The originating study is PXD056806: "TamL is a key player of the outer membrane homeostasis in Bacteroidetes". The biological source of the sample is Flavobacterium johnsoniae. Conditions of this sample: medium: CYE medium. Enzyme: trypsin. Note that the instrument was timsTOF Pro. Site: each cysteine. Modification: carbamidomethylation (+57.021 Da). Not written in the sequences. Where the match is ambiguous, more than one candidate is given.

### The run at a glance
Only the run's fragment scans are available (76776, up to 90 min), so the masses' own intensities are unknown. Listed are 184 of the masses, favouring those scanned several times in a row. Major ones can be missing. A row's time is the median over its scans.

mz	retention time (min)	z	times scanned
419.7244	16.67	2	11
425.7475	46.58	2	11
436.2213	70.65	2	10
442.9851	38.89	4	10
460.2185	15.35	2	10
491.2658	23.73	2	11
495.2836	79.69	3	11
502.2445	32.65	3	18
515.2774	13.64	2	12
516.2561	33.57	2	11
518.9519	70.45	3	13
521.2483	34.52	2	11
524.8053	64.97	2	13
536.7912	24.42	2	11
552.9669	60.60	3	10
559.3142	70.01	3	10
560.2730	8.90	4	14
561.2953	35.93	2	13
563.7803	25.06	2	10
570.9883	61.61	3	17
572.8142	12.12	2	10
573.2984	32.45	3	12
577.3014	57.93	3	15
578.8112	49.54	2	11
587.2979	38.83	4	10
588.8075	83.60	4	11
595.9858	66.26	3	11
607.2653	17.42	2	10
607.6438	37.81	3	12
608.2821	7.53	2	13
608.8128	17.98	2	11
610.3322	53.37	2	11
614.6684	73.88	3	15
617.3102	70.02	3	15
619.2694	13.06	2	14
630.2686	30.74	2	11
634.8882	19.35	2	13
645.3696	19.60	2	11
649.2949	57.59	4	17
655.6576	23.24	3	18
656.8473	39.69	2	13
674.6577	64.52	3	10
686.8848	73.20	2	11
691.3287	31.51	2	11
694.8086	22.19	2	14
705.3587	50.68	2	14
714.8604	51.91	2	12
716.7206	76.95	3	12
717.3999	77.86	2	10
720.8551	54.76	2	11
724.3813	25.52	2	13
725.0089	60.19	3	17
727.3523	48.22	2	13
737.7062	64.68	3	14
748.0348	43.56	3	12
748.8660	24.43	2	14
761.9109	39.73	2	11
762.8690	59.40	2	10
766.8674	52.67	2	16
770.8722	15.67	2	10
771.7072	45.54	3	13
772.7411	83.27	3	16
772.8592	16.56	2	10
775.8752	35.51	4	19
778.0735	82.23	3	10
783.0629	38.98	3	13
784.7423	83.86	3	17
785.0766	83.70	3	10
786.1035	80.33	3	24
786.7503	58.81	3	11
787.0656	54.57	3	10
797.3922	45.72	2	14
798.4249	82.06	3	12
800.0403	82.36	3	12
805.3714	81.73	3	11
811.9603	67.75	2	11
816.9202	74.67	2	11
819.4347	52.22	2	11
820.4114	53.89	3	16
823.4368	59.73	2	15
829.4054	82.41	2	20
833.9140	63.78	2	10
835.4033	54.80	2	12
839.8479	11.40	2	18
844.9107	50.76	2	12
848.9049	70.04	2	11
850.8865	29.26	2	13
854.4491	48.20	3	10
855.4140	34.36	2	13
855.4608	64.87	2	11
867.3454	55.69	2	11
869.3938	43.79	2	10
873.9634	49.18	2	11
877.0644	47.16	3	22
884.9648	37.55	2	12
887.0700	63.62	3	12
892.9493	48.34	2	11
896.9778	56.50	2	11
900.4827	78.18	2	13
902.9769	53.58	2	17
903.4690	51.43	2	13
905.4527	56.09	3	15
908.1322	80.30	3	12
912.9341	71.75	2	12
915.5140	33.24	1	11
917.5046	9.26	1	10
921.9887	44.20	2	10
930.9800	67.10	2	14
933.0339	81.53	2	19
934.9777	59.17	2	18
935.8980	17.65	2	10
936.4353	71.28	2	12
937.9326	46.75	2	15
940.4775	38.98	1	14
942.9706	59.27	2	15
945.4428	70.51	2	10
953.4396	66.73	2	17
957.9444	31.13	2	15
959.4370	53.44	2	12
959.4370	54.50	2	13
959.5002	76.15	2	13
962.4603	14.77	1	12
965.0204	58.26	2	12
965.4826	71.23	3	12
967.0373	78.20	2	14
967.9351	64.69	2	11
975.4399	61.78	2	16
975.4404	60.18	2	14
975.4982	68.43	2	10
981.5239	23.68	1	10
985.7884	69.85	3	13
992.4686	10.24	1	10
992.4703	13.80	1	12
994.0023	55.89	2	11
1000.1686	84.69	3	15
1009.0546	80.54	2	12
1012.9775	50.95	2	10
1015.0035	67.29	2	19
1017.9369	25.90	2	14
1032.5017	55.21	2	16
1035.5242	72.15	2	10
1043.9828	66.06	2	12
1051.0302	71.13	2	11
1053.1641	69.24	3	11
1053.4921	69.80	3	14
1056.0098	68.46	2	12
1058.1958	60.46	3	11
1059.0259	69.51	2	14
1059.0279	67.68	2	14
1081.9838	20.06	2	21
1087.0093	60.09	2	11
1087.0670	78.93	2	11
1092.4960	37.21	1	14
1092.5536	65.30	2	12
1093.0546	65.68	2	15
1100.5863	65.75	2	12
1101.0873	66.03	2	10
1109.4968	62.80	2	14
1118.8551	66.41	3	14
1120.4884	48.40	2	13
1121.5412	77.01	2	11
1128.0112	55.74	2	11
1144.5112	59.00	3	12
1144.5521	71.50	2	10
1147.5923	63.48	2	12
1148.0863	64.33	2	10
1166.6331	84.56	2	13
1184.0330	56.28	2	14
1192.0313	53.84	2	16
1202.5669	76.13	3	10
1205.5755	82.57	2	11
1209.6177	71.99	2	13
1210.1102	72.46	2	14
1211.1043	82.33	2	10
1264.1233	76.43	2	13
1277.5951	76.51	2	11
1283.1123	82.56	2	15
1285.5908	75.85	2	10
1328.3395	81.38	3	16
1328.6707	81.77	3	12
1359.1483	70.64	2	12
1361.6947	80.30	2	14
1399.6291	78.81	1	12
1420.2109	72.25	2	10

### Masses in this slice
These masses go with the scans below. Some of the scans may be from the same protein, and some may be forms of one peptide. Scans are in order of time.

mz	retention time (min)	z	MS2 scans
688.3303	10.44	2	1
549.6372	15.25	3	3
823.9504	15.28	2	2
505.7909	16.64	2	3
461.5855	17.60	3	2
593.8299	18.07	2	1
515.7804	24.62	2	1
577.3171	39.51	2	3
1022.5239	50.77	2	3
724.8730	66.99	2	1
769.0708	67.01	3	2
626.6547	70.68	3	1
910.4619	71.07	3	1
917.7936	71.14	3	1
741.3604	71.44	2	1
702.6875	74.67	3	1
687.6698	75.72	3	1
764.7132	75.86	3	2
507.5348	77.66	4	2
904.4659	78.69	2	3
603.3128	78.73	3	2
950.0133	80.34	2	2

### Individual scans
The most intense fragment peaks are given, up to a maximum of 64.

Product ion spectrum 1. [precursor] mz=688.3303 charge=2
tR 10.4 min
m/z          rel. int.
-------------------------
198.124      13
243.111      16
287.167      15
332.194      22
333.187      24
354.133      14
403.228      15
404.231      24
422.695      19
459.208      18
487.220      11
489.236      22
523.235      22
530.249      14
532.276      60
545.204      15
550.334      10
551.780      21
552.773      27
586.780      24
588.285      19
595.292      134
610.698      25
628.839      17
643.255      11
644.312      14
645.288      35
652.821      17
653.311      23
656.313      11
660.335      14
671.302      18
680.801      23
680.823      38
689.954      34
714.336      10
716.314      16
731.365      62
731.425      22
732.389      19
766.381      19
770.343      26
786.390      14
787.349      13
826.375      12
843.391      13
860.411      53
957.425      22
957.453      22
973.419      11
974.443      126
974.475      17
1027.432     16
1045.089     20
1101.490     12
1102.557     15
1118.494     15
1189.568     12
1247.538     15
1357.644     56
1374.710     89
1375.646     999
Top hit: ADSKNEAQEAGQK - very strong
Interpreted peaks: 1375.646 (prec), 595.292 (y11^2), 974.443 (y9), 731.365 (y7), 532.276 (y5), 860.411 (y8), 645.288 (b6), 586.780 (y11-NH3^2), 957.425 (y9-NH3), 332.194 (y3), 551.780 (y10^2), 422.695 (b8^2), 716.314 (b7), 1027.432 (b10-NH3), 1102.557 (y10), 403.228 (y4), 660.335 (y6), 843.391 (y8-NH3), 826.375 (b8-H2O), 1101.490 (b11), 1189.568 (y11), 487.220 (b9^2), 973.419 (b9), 714.336 (y7-NH3)

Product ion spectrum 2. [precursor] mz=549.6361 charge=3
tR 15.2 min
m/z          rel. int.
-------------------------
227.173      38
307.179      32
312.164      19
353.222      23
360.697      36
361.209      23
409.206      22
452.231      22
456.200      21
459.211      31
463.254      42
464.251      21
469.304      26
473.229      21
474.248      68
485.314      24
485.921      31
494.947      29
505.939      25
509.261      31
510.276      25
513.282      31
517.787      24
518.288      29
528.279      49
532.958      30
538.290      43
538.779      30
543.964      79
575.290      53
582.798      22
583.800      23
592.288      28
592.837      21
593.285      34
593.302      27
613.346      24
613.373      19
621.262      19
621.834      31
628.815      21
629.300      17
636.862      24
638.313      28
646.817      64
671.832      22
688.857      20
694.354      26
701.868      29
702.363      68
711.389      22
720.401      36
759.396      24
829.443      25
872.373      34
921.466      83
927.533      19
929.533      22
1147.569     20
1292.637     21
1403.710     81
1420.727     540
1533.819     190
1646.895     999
Top hit: LLKEELSNKESQTK - very strong
Interpreted peaks: 1646.895 (prec), 1420.727 (y12), 1533.819 (y13), 921.466 (y8), 1403.710 (y12-NH3), 543.964 (prec-NH3^3), 474.248 (y12^3), 702.363 (y12-NH3^2), 646.817 (y11^2), 463.254 (y4), 227.173 (b2), 360.697 (y6^2), 720.401 (y6), 307.179 (b5^2), 509.261 (y9-NH3^2), 459.211 (internal-EELS), 518.288 (y9^2 M+1), 701.868 (y12-H2O^2), 638.313 (y11-NH3^2), 592.288 (y5), 613.346 (b5), 517.787 (y9^2), 409.206 (y7-NH3^2), 452.231 (y8-H2O^2), 592.837 (b10^2), 1292.637 (y11), 927.533 (b8)

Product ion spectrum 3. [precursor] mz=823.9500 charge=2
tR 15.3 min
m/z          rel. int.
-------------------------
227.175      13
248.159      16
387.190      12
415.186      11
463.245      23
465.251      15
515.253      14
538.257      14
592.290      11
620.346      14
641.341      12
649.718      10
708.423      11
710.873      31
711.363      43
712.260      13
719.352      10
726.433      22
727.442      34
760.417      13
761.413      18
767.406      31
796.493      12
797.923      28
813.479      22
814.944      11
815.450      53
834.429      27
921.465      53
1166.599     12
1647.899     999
Same neutral mass as scan 2, in a different charge state and at about the same time. Shared peaks include scan 2's b2, y4, y5 and y8.
Top hit: LLKEELSNKESQTK - very strong
Interpreted peaks: 815.450 (prec-NH3^2), 921.465 (y8), 710.873 (y12^2), 767.406 (y13^2), 834.429 (y7), 463.245 (y4), 726.433 (b6), 813.479 (b7), 248.159 (y2), 227.175 (b2), 592.290 (y5), 708.423 (b6-H2O), 814.944 (prec-H2O^2)

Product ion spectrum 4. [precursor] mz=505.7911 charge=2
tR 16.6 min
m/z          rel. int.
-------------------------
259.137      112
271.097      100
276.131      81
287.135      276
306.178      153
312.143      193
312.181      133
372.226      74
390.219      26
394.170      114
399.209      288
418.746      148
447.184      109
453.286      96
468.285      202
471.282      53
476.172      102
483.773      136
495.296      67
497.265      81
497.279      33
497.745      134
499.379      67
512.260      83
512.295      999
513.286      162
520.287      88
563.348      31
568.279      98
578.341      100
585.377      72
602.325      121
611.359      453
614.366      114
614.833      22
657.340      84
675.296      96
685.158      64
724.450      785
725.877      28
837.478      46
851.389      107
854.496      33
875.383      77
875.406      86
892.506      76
Top hit: TGQLVLSHR - very strong
Interpreted peaks: 512.295 (y4), 724.450 (y6), 611.359 (y5), 399.209 (y3), 287.135 (b3), 312.181 (y2), 259.137 (a3), 892.506 (y8-NH3), 497.279 (prec-NH3^2)

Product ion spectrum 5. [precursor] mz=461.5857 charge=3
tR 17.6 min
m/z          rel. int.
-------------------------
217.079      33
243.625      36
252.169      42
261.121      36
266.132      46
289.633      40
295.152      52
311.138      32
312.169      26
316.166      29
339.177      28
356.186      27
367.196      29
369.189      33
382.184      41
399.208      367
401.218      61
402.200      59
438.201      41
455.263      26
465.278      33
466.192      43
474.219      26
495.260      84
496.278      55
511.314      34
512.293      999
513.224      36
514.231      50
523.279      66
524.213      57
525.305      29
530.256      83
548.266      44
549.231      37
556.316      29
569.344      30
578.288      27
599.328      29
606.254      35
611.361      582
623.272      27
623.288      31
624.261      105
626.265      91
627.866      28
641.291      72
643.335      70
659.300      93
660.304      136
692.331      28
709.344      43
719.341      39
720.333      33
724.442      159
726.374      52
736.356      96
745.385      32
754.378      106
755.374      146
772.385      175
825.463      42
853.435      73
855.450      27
Compared with scan 4, this peptide measures about 372.17 Da heavier. Shared peaks include that scan's y3, y4, y5 and y6. Shifted by that mass: that scan's b3 to 659.300 (b6 here).
Top hit: EDKTGQLVLSHR - strong
Interpreted peaks: 512.293 (y4), 611.361 (y5), 399.208 (y3), 772.385 (b7), 724.442 (y6), 754.378 (b7-H2O), 659.300 (b6), 495.260 (y4-NH3), 853.435 (b8-H2O), 641.291 (b6-H2O), 402.200 (internal-DKTG), 295.152 (y2-NH3), 382.184 (y3-NH3), 513.224 (b5-H2O), 217.079 (a2), 455.263 (y8^2), 474.219 (b4)

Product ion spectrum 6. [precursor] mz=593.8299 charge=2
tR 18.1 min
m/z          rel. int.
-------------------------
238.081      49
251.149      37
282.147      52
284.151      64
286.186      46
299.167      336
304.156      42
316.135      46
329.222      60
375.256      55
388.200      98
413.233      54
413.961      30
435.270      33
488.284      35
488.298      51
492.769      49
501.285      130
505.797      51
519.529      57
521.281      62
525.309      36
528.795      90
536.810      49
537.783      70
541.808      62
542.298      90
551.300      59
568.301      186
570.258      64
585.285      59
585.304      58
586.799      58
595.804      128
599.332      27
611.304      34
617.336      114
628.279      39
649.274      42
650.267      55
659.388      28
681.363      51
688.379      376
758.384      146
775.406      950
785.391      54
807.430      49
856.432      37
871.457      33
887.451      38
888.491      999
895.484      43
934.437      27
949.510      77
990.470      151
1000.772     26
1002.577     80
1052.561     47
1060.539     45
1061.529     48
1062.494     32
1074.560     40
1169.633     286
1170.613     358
Top hit: NALLSAENAKR - very strong
Interpreted peaks: 888.491 (y8), 775.406 (y7), 688.379 (y6), 299.167 (b3), 758.384 (y7-NH3), 501.285 (y9^2), 617.336 (y5), 388.200 (y7^2), 282.147 (b3-NH3), 488.298 (y4), 681.363 (b7-H2O), 492.769 (y9-NH3^2), 536.810 (y10^2), 286.186 (y2-NH3), 871.457 (y8-NH3), 599.332 (y5-H2O)

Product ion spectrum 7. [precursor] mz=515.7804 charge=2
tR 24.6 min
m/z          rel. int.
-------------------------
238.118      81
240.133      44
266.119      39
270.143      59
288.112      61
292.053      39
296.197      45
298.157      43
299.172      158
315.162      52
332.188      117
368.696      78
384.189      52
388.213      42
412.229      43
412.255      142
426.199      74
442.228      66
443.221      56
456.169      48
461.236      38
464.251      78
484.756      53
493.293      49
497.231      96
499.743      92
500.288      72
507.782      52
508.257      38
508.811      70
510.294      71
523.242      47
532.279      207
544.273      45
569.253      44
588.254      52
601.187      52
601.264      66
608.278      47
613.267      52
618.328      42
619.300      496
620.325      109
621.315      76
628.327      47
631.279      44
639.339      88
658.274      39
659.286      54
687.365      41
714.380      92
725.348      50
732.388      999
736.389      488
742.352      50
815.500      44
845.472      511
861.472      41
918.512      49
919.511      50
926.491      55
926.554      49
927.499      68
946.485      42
Compared with scan 6, this peptide measures about 156.10 Da lighter. Shared peaks include scan 6's b3. Shifted by that mass: scan 6's y5 to 461.236 (y4 here), y6 to 532.279 (y5 here), y7 to 619.300 (y6 here), y8 to 732.388 (y7 here).
Top hit: NALLSAENAK - very strong
Interpreted peaks: 732.388 (y7), 845.472 (y8), 619.300 (y6), 532.279 (y5), 299.172 (b3), 412.255 (b4), 332.188 (y3), 714.380 (y7-H2O), 443.221 (y4-H2O), 315.162 (y3-NH3), 461.236 (y4)

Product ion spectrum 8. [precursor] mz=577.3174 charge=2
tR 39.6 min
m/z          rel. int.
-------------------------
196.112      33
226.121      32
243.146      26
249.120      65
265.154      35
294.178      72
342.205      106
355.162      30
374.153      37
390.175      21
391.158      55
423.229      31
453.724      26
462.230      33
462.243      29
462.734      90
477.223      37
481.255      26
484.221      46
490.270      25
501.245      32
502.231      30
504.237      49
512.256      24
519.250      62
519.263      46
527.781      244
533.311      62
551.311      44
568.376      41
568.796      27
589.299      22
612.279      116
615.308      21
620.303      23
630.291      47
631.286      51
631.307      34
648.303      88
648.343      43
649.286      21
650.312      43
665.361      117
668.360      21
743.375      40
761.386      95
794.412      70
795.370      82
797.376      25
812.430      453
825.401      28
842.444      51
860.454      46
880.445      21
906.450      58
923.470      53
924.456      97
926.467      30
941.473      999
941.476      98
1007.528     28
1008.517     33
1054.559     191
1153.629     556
Top hit: VIEFNKEFK - very strong
Interpreted peaks: 941.473 (y7), 1153.629 (prec), 812.430 (y6), 527.781 (y8^2), 1054.559 (y8), 665.361 (y5), 342.205 (b3), 924.456 (y7-NH3), 462.734 (y7-NH3^2), 294.178 (y2), 794.412 (y6-H2O), 533.311 (y4-H2O), 391.158 (internal-EFN), 923.470 (y7-H2O), 842.444 (b7-H2O), 860.454 (b7), 519.263 (y8-NH3^2), 551.311 (y4), 648.343 (y5-NH3), 462.230 (y7-H2O^2), 423.229 (y3), 1007.528 (b8), 568.796 (prec-NH3^2), 243.146 (internal-NK)

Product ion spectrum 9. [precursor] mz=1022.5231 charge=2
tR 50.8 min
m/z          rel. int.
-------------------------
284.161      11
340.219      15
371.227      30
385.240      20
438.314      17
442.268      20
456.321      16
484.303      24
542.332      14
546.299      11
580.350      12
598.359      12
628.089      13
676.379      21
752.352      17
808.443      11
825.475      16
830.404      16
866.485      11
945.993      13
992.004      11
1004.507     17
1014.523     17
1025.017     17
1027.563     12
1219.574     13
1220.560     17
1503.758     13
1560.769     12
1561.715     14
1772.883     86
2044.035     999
Top hit: GTILVGGNIGYTSEKSEYR - strong
Interpreted peaks: 2044.035 (prec), 1772.883 (y16), 385.240 (b4), 752.352 (y13^2), 825.475 (b9), 830.404 (y15^2), 1219.574 (y10), 598.359 (b7), 580.350 (b7-H2O), 1027.563 (b11-H2O), 1560.769 (b16-NH3), 808.443 (b9-NH3)

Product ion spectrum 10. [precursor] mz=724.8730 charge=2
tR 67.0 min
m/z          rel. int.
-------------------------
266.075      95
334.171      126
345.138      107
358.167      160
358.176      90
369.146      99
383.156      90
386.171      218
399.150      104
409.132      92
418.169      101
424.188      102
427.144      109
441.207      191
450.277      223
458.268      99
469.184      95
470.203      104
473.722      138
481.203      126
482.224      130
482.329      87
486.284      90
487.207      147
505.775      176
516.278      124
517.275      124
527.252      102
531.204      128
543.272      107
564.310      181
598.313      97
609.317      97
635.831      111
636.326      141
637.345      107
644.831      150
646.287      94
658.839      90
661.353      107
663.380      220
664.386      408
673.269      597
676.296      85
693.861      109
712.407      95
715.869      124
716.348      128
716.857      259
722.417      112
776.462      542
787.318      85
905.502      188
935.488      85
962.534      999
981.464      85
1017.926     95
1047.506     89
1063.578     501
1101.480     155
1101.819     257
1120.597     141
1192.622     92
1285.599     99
Top hit: AANETGEIVNGFVK - very strong
Interpreted peaks: 962.534 (y9), 673.269 (b7), 776.462 (y7), 1063.578 (y10), 450.277 (y4), 663.380 (y6), 386.171 (b4), 905.502 (y8), 564.310 (y5), 644.831 (y12-H2O^2), 487.207 (b5), 716.348 (prec-NH3^2), 715.869 (prec-H2O^2), 345.138 (internal-NET), 369.146 (b4-NH3), 1285.599 (b13-NH3), 1192.622 (y11), 981.464 (b10-H2O)

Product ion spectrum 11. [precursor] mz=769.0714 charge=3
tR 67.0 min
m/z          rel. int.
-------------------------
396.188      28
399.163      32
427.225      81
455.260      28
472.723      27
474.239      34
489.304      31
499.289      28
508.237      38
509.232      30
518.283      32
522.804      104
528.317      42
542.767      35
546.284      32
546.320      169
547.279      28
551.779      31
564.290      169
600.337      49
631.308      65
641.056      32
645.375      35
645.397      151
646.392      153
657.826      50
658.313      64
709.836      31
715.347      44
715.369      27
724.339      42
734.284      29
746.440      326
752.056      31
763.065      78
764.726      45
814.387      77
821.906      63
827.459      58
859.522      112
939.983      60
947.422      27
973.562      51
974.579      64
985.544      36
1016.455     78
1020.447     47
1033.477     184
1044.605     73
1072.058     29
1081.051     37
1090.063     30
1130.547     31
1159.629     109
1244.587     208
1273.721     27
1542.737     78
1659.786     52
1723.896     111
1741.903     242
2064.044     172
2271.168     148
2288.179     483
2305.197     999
Top hit: QLNAHPWDALDANLTVGDKVK - very strong
Interpreted peaks: 2305.197 (prec), 746.440 (y7), 1741.903 (y16), 1244.587 (b11-NH3), 1033.477 (b9), 2064.044 (y19), 546.320 (y5), 564.290 (b5), 645.397 (y6), 859.522 (y8), 1723.896 (y16-H2O), 1159.629 (y11), 522.804 (y10^2), 427.225 (b4), 1016.455 (b9-NH3), 763.065 (prec-H2O^3), 1542.737 (b14-NH3), 1044.605 (y10), 631.308 (b11^2), 658.313 (b12-NH3^2), 821.906 (b15-H2O^2), 939.983 (y17^2), 973.562 (y9), 657.826 (b12-H2O^2), 528.317 (y5-H2O), 508.237 (b9-H2O^2), 546.284 (b5-H2O), 399.163 (internal-PWD), 489.304 (y4), 472.723 (b8-H2O^2)

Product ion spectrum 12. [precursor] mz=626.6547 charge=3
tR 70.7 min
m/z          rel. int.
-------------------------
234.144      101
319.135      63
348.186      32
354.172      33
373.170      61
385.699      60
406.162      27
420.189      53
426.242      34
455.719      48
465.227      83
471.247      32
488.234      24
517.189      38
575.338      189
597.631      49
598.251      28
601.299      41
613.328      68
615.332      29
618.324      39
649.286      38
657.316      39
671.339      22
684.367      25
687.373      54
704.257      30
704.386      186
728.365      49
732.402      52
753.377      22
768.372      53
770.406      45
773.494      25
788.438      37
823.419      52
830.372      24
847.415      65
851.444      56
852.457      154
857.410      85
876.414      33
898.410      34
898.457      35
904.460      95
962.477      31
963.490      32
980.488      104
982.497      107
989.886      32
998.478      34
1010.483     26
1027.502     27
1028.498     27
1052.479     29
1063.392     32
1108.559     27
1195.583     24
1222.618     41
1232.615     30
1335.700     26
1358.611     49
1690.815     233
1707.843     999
Top hit: AVDEKNLQEFEELVSK - very strong
Interpreted peaks: 1707.843 (y14), 1690.815 (y14-NH3), 575.338 (y5), 704.386 (y6), 980.488 (y8), 234.144 (y2), 857.410 (b15-H2O^2), 373.170 (internal-DEK), 385.699 (b7^2), 851.444 (y7), 732.402 (y12^2), 770.406 (b7), 657.316 (b6), 898.457 (b8), 471.247 (internal-EELV), 962.477 (y8-H2O), 1027.502 (b9), 1028.498 (b9 M+1), 1108.559 (y9), 406.162 (internal-EFE), 1010.483 (b9-NH3), 1335.700 (y11), 753.377 (b7-NH3)

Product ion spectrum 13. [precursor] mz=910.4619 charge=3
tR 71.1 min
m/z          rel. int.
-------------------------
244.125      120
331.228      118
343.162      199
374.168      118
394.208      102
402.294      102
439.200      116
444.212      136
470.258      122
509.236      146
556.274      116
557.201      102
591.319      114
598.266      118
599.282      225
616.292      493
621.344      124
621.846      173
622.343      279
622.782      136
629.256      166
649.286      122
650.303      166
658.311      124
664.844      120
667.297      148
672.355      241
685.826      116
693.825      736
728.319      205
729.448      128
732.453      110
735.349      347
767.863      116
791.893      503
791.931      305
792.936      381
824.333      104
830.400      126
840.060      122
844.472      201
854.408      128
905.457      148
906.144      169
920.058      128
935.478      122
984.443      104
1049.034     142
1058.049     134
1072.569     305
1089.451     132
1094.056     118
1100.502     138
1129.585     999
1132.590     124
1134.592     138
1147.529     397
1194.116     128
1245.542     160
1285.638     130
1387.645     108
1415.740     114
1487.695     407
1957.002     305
Top hit: AAAETTASASTNAPAATLGDNNDVLAALK - strong
Interpreted peaks: 1129.585 (y11), 616.292 (b7), 1487.695 (b17), 1147.529 (b13), 791.931 (y16^2), 1072.569 (y10), 672.355 (y13^2), 343.162 (b4), 621.846 (y12^2), 1049.034 (y22-NH3^2), 1134.592 (y24-H2O^2), 444.212 (b5), 1285.638 (y27-NH3^2), 729.448 (y7), 1194.116 (y25^2), 470.258 (y9-H2O^2), 331.228 (y3), 374.168 (internal-ASTN)

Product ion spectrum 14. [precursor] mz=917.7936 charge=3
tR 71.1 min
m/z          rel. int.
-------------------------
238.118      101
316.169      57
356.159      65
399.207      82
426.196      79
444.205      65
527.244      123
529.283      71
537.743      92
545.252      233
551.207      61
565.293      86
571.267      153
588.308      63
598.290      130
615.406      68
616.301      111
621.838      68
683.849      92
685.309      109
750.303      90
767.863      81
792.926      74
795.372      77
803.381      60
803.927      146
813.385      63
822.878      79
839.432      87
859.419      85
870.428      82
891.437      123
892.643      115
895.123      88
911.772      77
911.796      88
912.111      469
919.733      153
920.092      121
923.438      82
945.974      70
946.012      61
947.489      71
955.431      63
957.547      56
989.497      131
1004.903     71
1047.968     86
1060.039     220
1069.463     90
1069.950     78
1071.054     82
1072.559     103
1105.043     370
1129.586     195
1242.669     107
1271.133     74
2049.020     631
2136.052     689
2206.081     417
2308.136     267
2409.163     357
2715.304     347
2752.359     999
Top hit: no confident match

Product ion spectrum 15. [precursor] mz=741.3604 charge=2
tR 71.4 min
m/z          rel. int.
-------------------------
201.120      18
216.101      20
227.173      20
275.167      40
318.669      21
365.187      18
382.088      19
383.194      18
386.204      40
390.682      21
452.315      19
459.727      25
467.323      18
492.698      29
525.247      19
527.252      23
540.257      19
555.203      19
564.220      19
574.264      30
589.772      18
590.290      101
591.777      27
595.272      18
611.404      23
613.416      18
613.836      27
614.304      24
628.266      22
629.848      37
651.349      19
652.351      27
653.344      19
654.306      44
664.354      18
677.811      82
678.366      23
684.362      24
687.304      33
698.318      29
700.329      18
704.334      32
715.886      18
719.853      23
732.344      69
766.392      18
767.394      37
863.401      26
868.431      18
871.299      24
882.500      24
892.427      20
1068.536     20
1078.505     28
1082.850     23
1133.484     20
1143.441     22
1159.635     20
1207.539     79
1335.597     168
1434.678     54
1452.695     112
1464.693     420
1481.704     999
Top hit: unknown

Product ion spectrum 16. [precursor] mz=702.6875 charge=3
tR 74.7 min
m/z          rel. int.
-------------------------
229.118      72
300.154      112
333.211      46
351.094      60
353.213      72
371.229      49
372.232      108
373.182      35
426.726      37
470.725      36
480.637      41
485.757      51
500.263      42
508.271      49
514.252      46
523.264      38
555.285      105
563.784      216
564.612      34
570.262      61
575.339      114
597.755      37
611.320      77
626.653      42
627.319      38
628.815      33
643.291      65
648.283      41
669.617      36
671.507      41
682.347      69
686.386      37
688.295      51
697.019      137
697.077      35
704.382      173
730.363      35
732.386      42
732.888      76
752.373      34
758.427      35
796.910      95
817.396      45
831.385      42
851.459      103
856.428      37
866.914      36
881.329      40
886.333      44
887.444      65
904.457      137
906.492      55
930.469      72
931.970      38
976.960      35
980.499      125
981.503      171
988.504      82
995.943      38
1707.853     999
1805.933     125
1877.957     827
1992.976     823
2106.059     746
Relative to scan 12, the neutral mass is about 228.10 Da heavier. Recurring here: scan 12's y5, y6, y7, y8, y12^2 and y14.
Top hit: IDAVDEKNLQEFEELVSK - very strong
Interpreted peaks: 1707.853 (y14), 1877.957 (y16), 1992.976 (y17), 2106.059 (prec), 563.784 (b10^2), 704.382 (y6), 981.503 (b9-NH3), 697.019 (prec-NH3^3), 980.499 (y8), 575.339 (y5), 300.154 (b3), 555.285 (b10-NH3^2), 851.459 (y7), 796.910 (y13^2), 611.320 (y10^2), 229.118 (b2), 930.469 (y16-H2O^2), 887.444 (b15^2), 643.291 (b6), 333.211 (y3), 514.252 (b5), 732.386 (y12^2), 626.653 (y16^3)

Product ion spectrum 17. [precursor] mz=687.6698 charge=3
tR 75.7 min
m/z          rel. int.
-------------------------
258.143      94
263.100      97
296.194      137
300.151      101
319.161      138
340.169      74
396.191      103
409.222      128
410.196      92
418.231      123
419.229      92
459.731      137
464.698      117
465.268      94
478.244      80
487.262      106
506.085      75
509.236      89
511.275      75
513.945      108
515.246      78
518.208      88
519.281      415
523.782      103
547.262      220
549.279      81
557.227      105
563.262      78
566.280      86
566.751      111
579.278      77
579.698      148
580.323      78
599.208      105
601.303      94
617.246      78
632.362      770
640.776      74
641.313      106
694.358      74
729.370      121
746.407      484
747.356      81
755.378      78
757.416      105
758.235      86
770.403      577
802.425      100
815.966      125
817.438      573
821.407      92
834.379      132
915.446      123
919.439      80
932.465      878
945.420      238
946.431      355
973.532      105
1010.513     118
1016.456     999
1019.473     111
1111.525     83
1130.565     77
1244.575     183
Top hit: (pyro)-QLNAHPWDALDANLTVGDK - very strong
Interpreted peaks: 1016.456 (b9), 932.465 (y9), 632.362 (y6), 817.438 (y8), 746.407 (y7), 519.281 (y5), 945.420 (b8), 547.262 (b5), 1244.575 (b11), 319.161 (y3), 409.222 (y8^2), 418.231 (y4), 915.446 (y9-NH3), 729.370 (y7-NH3), 464.698 (b8-NH3^2), 258.143 (internal-TVG), 410.196 (b4), 1111.525 (b10-H2O)

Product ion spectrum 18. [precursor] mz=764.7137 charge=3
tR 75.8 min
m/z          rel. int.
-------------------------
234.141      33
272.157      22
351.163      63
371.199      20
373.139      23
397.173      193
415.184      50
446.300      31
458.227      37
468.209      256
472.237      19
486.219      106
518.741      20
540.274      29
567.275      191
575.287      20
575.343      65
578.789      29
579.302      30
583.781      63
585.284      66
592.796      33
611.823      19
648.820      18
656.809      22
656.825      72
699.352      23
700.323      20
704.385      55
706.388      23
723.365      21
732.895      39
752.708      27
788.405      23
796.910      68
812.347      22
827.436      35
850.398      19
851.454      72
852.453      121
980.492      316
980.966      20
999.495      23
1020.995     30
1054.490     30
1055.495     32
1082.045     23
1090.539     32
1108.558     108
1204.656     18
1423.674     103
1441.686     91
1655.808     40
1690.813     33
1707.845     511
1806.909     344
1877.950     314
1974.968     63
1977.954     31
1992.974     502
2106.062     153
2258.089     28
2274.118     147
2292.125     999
Against scan 16, the neutral mass is about 186.08 Da heavier. The peaks in common include scan 16's y5, y6, y7, y8, y13^2, y14, y16 and y17. Moved by the same mass, divided by the ion's charge: scan 16's b5 to 700.323 (b7 here), b10^2 to 656.825 (b12^2 here).
Top hit: EGIDAVDEKNLQEFEELVSK - very strong
Interpreted peaks: 2292.125 (prec), 1707.845 (y14), 1992.974 (y17), 1806.909 (y15), 980.492 (y8), 1877.950 (y16), 468.209 (b5-H2O), 397.173 (b4-H2O), 567.275 (b6-H2O), 2106.062 (y18), 1108.558 (y9), 486.219 (b5), 1423.674 (b13-H2O), 1441.686 (b13), 656.825 (b12^2), 851.454 (y7), 796.910 (y13^2), 585.284 (b6), 575.343 (y5), 1974.968 (y17-H2O), 583.781 (b11-H2O^2), 704.385 (y6), 415.184 (b4), 458.227 (a5), 234.141 (y2), 592.796 (b11^2), 1690.813 (y14-NH3), 1090.539 (y9-H2O), 446.300 (y4), 1020.995 (b18-H2O^2), 788.405 (y13-NH3^2), 1082.045 (y19^2), 272.157 (a3), 700.323 (b7), 472.237 (internal-VDEK), 850.398 (b15-H2O^2)

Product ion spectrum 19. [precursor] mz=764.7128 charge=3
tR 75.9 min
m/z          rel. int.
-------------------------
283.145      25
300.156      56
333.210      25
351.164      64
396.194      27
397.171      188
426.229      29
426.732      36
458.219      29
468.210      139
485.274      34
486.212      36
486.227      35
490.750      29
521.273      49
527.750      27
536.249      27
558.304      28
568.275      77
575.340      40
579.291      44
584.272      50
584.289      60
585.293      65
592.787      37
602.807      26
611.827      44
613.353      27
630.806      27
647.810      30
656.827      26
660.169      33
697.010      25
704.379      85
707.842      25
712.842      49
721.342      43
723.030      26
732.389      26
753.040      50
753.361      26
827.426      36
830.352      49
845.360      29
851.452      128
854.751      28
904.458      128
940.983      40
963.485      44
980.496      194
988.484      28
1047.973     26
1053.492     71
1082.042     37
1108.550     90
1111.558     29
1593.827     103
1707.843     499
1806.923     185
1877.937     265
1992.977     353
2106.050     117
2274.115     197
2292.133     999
The same precursor as scan 18 and at about the same time. The peaks in common include that scan's y8, y9, y14, y15, y16, y17, y18 and y19^2.
Top hit: EGIDAVDEKNLQEFEELVSK - very strong
Interpreted peaks: 2292.133 (prec), 1707.843 (y14), 1992.977 (y17), 1877.937 (y16), 980.496 (y8), 397.171 (b4-H2O), 1806.923 (y15), 468.210 (b5-H2O), 851.452 (y7), 2106.050 (y18), 1108.550 (y9), 704.379 (y6), 1053.492 (b10-H2O), 585.293 (b6), 300.156 (b3), 584.272 (b11-NH3^2), 712.842 (b13-NH3^2), 963.485 (y8-NH3), 721.342 (b13^2), 575.340 (y5), 1082.042 (y19^2), 592.787 (b11^2), 486.227 (b5), 485.274 (internal-EKNL), 647.810 (b12-H2O^2), 426.229 (y7^2), 490.750 (y8^2), 558.304 (y5-NH3), 988.484 (y17-NH3^2), 536.249 (b10^2), 602.807 (y10-NH3^2), 656.827 (b12^2), 732.389 (y12^2), 333.210 (y3)

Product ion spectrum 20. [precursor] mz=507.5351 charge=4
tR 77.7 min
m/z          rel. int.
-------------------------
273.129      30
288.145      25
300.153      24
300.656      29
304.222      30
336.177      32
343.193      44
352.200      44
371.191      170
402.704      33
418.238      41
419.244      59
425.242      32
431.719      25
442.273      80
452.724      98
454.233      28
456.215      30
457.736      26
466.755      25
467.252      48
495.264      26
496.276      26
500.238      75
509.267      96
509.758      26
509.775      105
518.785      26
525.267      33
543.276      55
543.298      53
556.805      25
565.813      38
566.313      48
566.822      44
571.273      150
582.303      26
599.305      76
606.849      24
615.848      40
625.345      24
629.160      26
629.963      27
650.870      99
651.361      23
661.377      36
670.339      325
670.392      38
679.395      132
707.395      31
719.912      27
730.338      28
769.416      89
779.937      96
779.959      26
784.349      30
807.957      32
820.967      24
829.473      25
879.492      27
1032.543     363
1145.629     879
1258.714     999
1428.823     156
Top hit: VGDVVEAVILTLDREDRK - strong
Interpreted peaks: 1258.714 (y10), 1145.629 (y9), 1032.543 (y8), 670.339 (b7), 371.191 (b4), 1428.823 (y12), 679.395 (y11^2), 769.416 (b8), 599.305 (b6), 343.193 (y5-H2O^2), 352.200 (y5^2), 418.238 (y3), 670.392 (y11-H2O^2), 457.736 (y7-NH3^2), 300.153 (internal-VEA)

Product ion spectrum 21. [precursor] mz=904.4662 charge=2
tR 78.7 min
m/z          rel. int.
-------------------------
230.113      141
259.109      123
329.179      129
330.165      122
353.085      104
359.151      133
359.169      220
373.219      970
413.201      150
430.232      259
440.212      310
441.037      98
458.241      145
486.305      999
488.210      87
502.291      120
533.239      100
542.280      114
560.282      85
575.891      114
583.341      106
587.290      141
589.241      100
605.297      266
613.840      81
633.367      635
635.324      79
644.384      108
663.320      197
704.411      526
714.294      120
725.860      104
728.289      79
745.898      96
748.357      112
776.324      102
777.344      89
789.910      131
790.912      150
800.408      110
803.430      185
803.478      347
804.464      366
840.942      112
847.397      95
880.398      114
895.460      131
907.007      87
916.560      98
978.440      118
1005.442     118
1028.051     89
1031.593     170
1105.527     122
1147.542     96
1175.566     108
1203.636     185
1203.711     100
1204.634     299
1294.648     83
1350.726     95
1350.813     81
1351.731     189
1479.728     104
Top hit: GATVEFGDDIVAFIPTR - very strong
Interpreted peaks: 486.305 (y4), 373.219 (y3), 633.367 (y5), 704.411 (y6), 803.478 (y7), 440.212 (b5-H2O), 605.297 (b6), 1203.636 (y11), 1031.593 (y9), 230.113 (b3), 587.290 (b6-H2O), 789.910 (y14^2), 895.460 (prec-H2O^2), 329.179 (b4), 330.165 (internal-TVE), 1005.442 (b10), 1175.566 (b12), 1479.728 (y13), 916.560 (y8), 1350.726 (y12), 777.344 (b8)

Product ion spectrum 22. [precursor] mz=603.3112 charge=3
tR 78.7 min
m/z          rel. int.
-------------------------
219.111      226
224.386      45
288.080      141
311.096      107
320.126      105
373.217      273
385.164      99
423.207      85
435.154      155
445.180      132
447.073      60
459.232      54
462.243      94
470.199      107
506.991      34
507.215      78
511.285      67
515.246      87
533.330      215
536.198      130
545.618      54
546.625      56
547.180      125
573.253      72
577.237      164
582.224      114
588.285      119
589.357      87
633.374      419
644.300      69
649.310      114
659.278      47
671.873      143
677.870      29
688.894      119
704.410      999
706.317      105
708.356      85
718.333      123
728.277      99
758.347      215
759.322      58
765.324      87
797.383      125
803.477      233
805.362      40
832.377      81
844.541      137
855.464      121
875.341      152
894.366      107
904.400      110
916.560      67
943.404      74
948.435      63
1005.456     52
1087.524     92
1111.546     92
Same neutral mass as scan 21, in a different charge state and at about the same time. The peaks in common include that scan's b10, y3, y5, y6, y7 and y8.
Top hit: GATVEFGDDIVAFIPTR - strong
Interpreted peaks: 704.410 (y6), 633.374 (y5), 373.217 (y3), 803.477 (y7), 435.154 (internal-FGDD), 288.080 (internal-GDD), 320.126 (internal-FGD), 644.300 (b7-H2O), 916.560 (y8), 759.322 (b8-H2O), 1005.456 (b10)

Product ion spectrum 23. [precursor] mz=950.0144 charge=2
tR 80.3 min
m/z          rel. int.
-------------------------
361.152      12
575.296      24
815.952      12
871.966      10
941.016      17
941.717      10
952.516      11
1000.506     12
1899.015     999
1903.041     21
Top hit: VGDVVEAVILTLDREDR - weak
Interpreted peaks: 1899.015 (prec), 575.296 (y4), 941.016 (prec-H2O^2), 1000.506 (y8-NH3), 871.966 (y15^2)

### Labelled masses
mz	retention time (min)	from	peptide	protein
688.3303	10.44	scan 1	ADSKNEAQEAGQK	atpF
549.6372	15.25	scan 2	LLKEELSNKESQTK	atpF
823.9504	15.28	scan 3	LLKEELSNKESQTK	atpF
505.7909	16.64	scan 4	TGQLVLSHR	30S ribosomal protein S1 (A0A1M6TFV7)
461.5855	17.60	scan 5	EDKTGQLVLSHR	30S ribosomal protein S1 (A0A1M6TFV7)
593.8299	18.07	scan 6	NALLSAENAKR	atpF
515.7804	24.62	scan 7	NALLSAENAK	atpF
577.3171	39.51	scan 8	VIEFNKEFK	30S ribosomal protein S1 (A0A1M6TFV7)
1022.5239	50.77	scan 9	GTILVGGNIGYTSEKSEYR	Outer membrane protein beta-barrel domain-containing protein (O30488)
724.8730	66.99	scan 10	AANETGEIVNGFVK	30S ribosomal protein S1 (A0A1M6TFV7)
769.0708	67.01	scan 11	QLNAHPWDALDANLTVGDKVK	30S ribosomal protein S1 (A0A1M6TFV7)
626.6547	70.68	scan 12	AVDEKNLQEFEELVSK	30S ribosomal protein S1 (A0A1M6TFV7)
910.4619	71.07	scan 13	AAAETTASASTNAPAATLGDNNDVLAALK	30S ribosomal protein S1 (A0A1M6TFV7)
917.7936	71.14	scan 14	no label	-
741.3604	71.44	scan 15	no label	-
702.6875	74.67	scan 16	IDAVDEKNLQEFEELVSK	30S ribosomal protein S1 (A0A1M6TFV7)
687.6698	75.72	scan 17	(pyro)-QLNAHPWDALDANLTVGDK	30S ribosomal protein S1 (A0A1M6TFV7)
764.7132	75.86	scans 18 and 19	EGIDAVDEKNLQEFEELVSK	30S ribosomal protein S1 (A0A1M6TFV7)
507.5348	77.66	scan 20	VGDVVEAVILTLDREDRK	30S ribosomal protein S1 (A0A1M6TFV7)
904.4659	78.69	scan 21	GATVEFGDDIVAFIPTR	30S ribosomal protein S1 (A0A1M6TFV7)
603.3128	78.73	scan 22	GATVEFGDDIVAFIPTR	30S ribosomal protein S1 (A0A1M6TFV7)
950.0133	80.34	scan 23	VGDVVEAVILTLDREDR (uncertain)	30S ribosomal protein S1 (A0A1M6TFV7), if the peptide is right

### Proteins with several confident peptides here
- Scans 1, 2, 3, 6 and 7: 4 peptides of ATP synthase subunit b (atpF, A5FL32). These scans cover residues 48-58, 94-106 and 141-154 of its 166 residues.
- Scans 4, 5, 8, 10, 11, 12, 13, 16, 17, 18, 19, 20, 21 and 22: 12 peptides of 30S ribosomal protein S1 (SAMN05444388_11595, A0A1M6TFV7). These scans cover residues 22-41, 101-112, 125-138, 286-306, 349-366, 490-506, 526-534 and 554-582 of its 591 residues. Scan 23 may belong here too.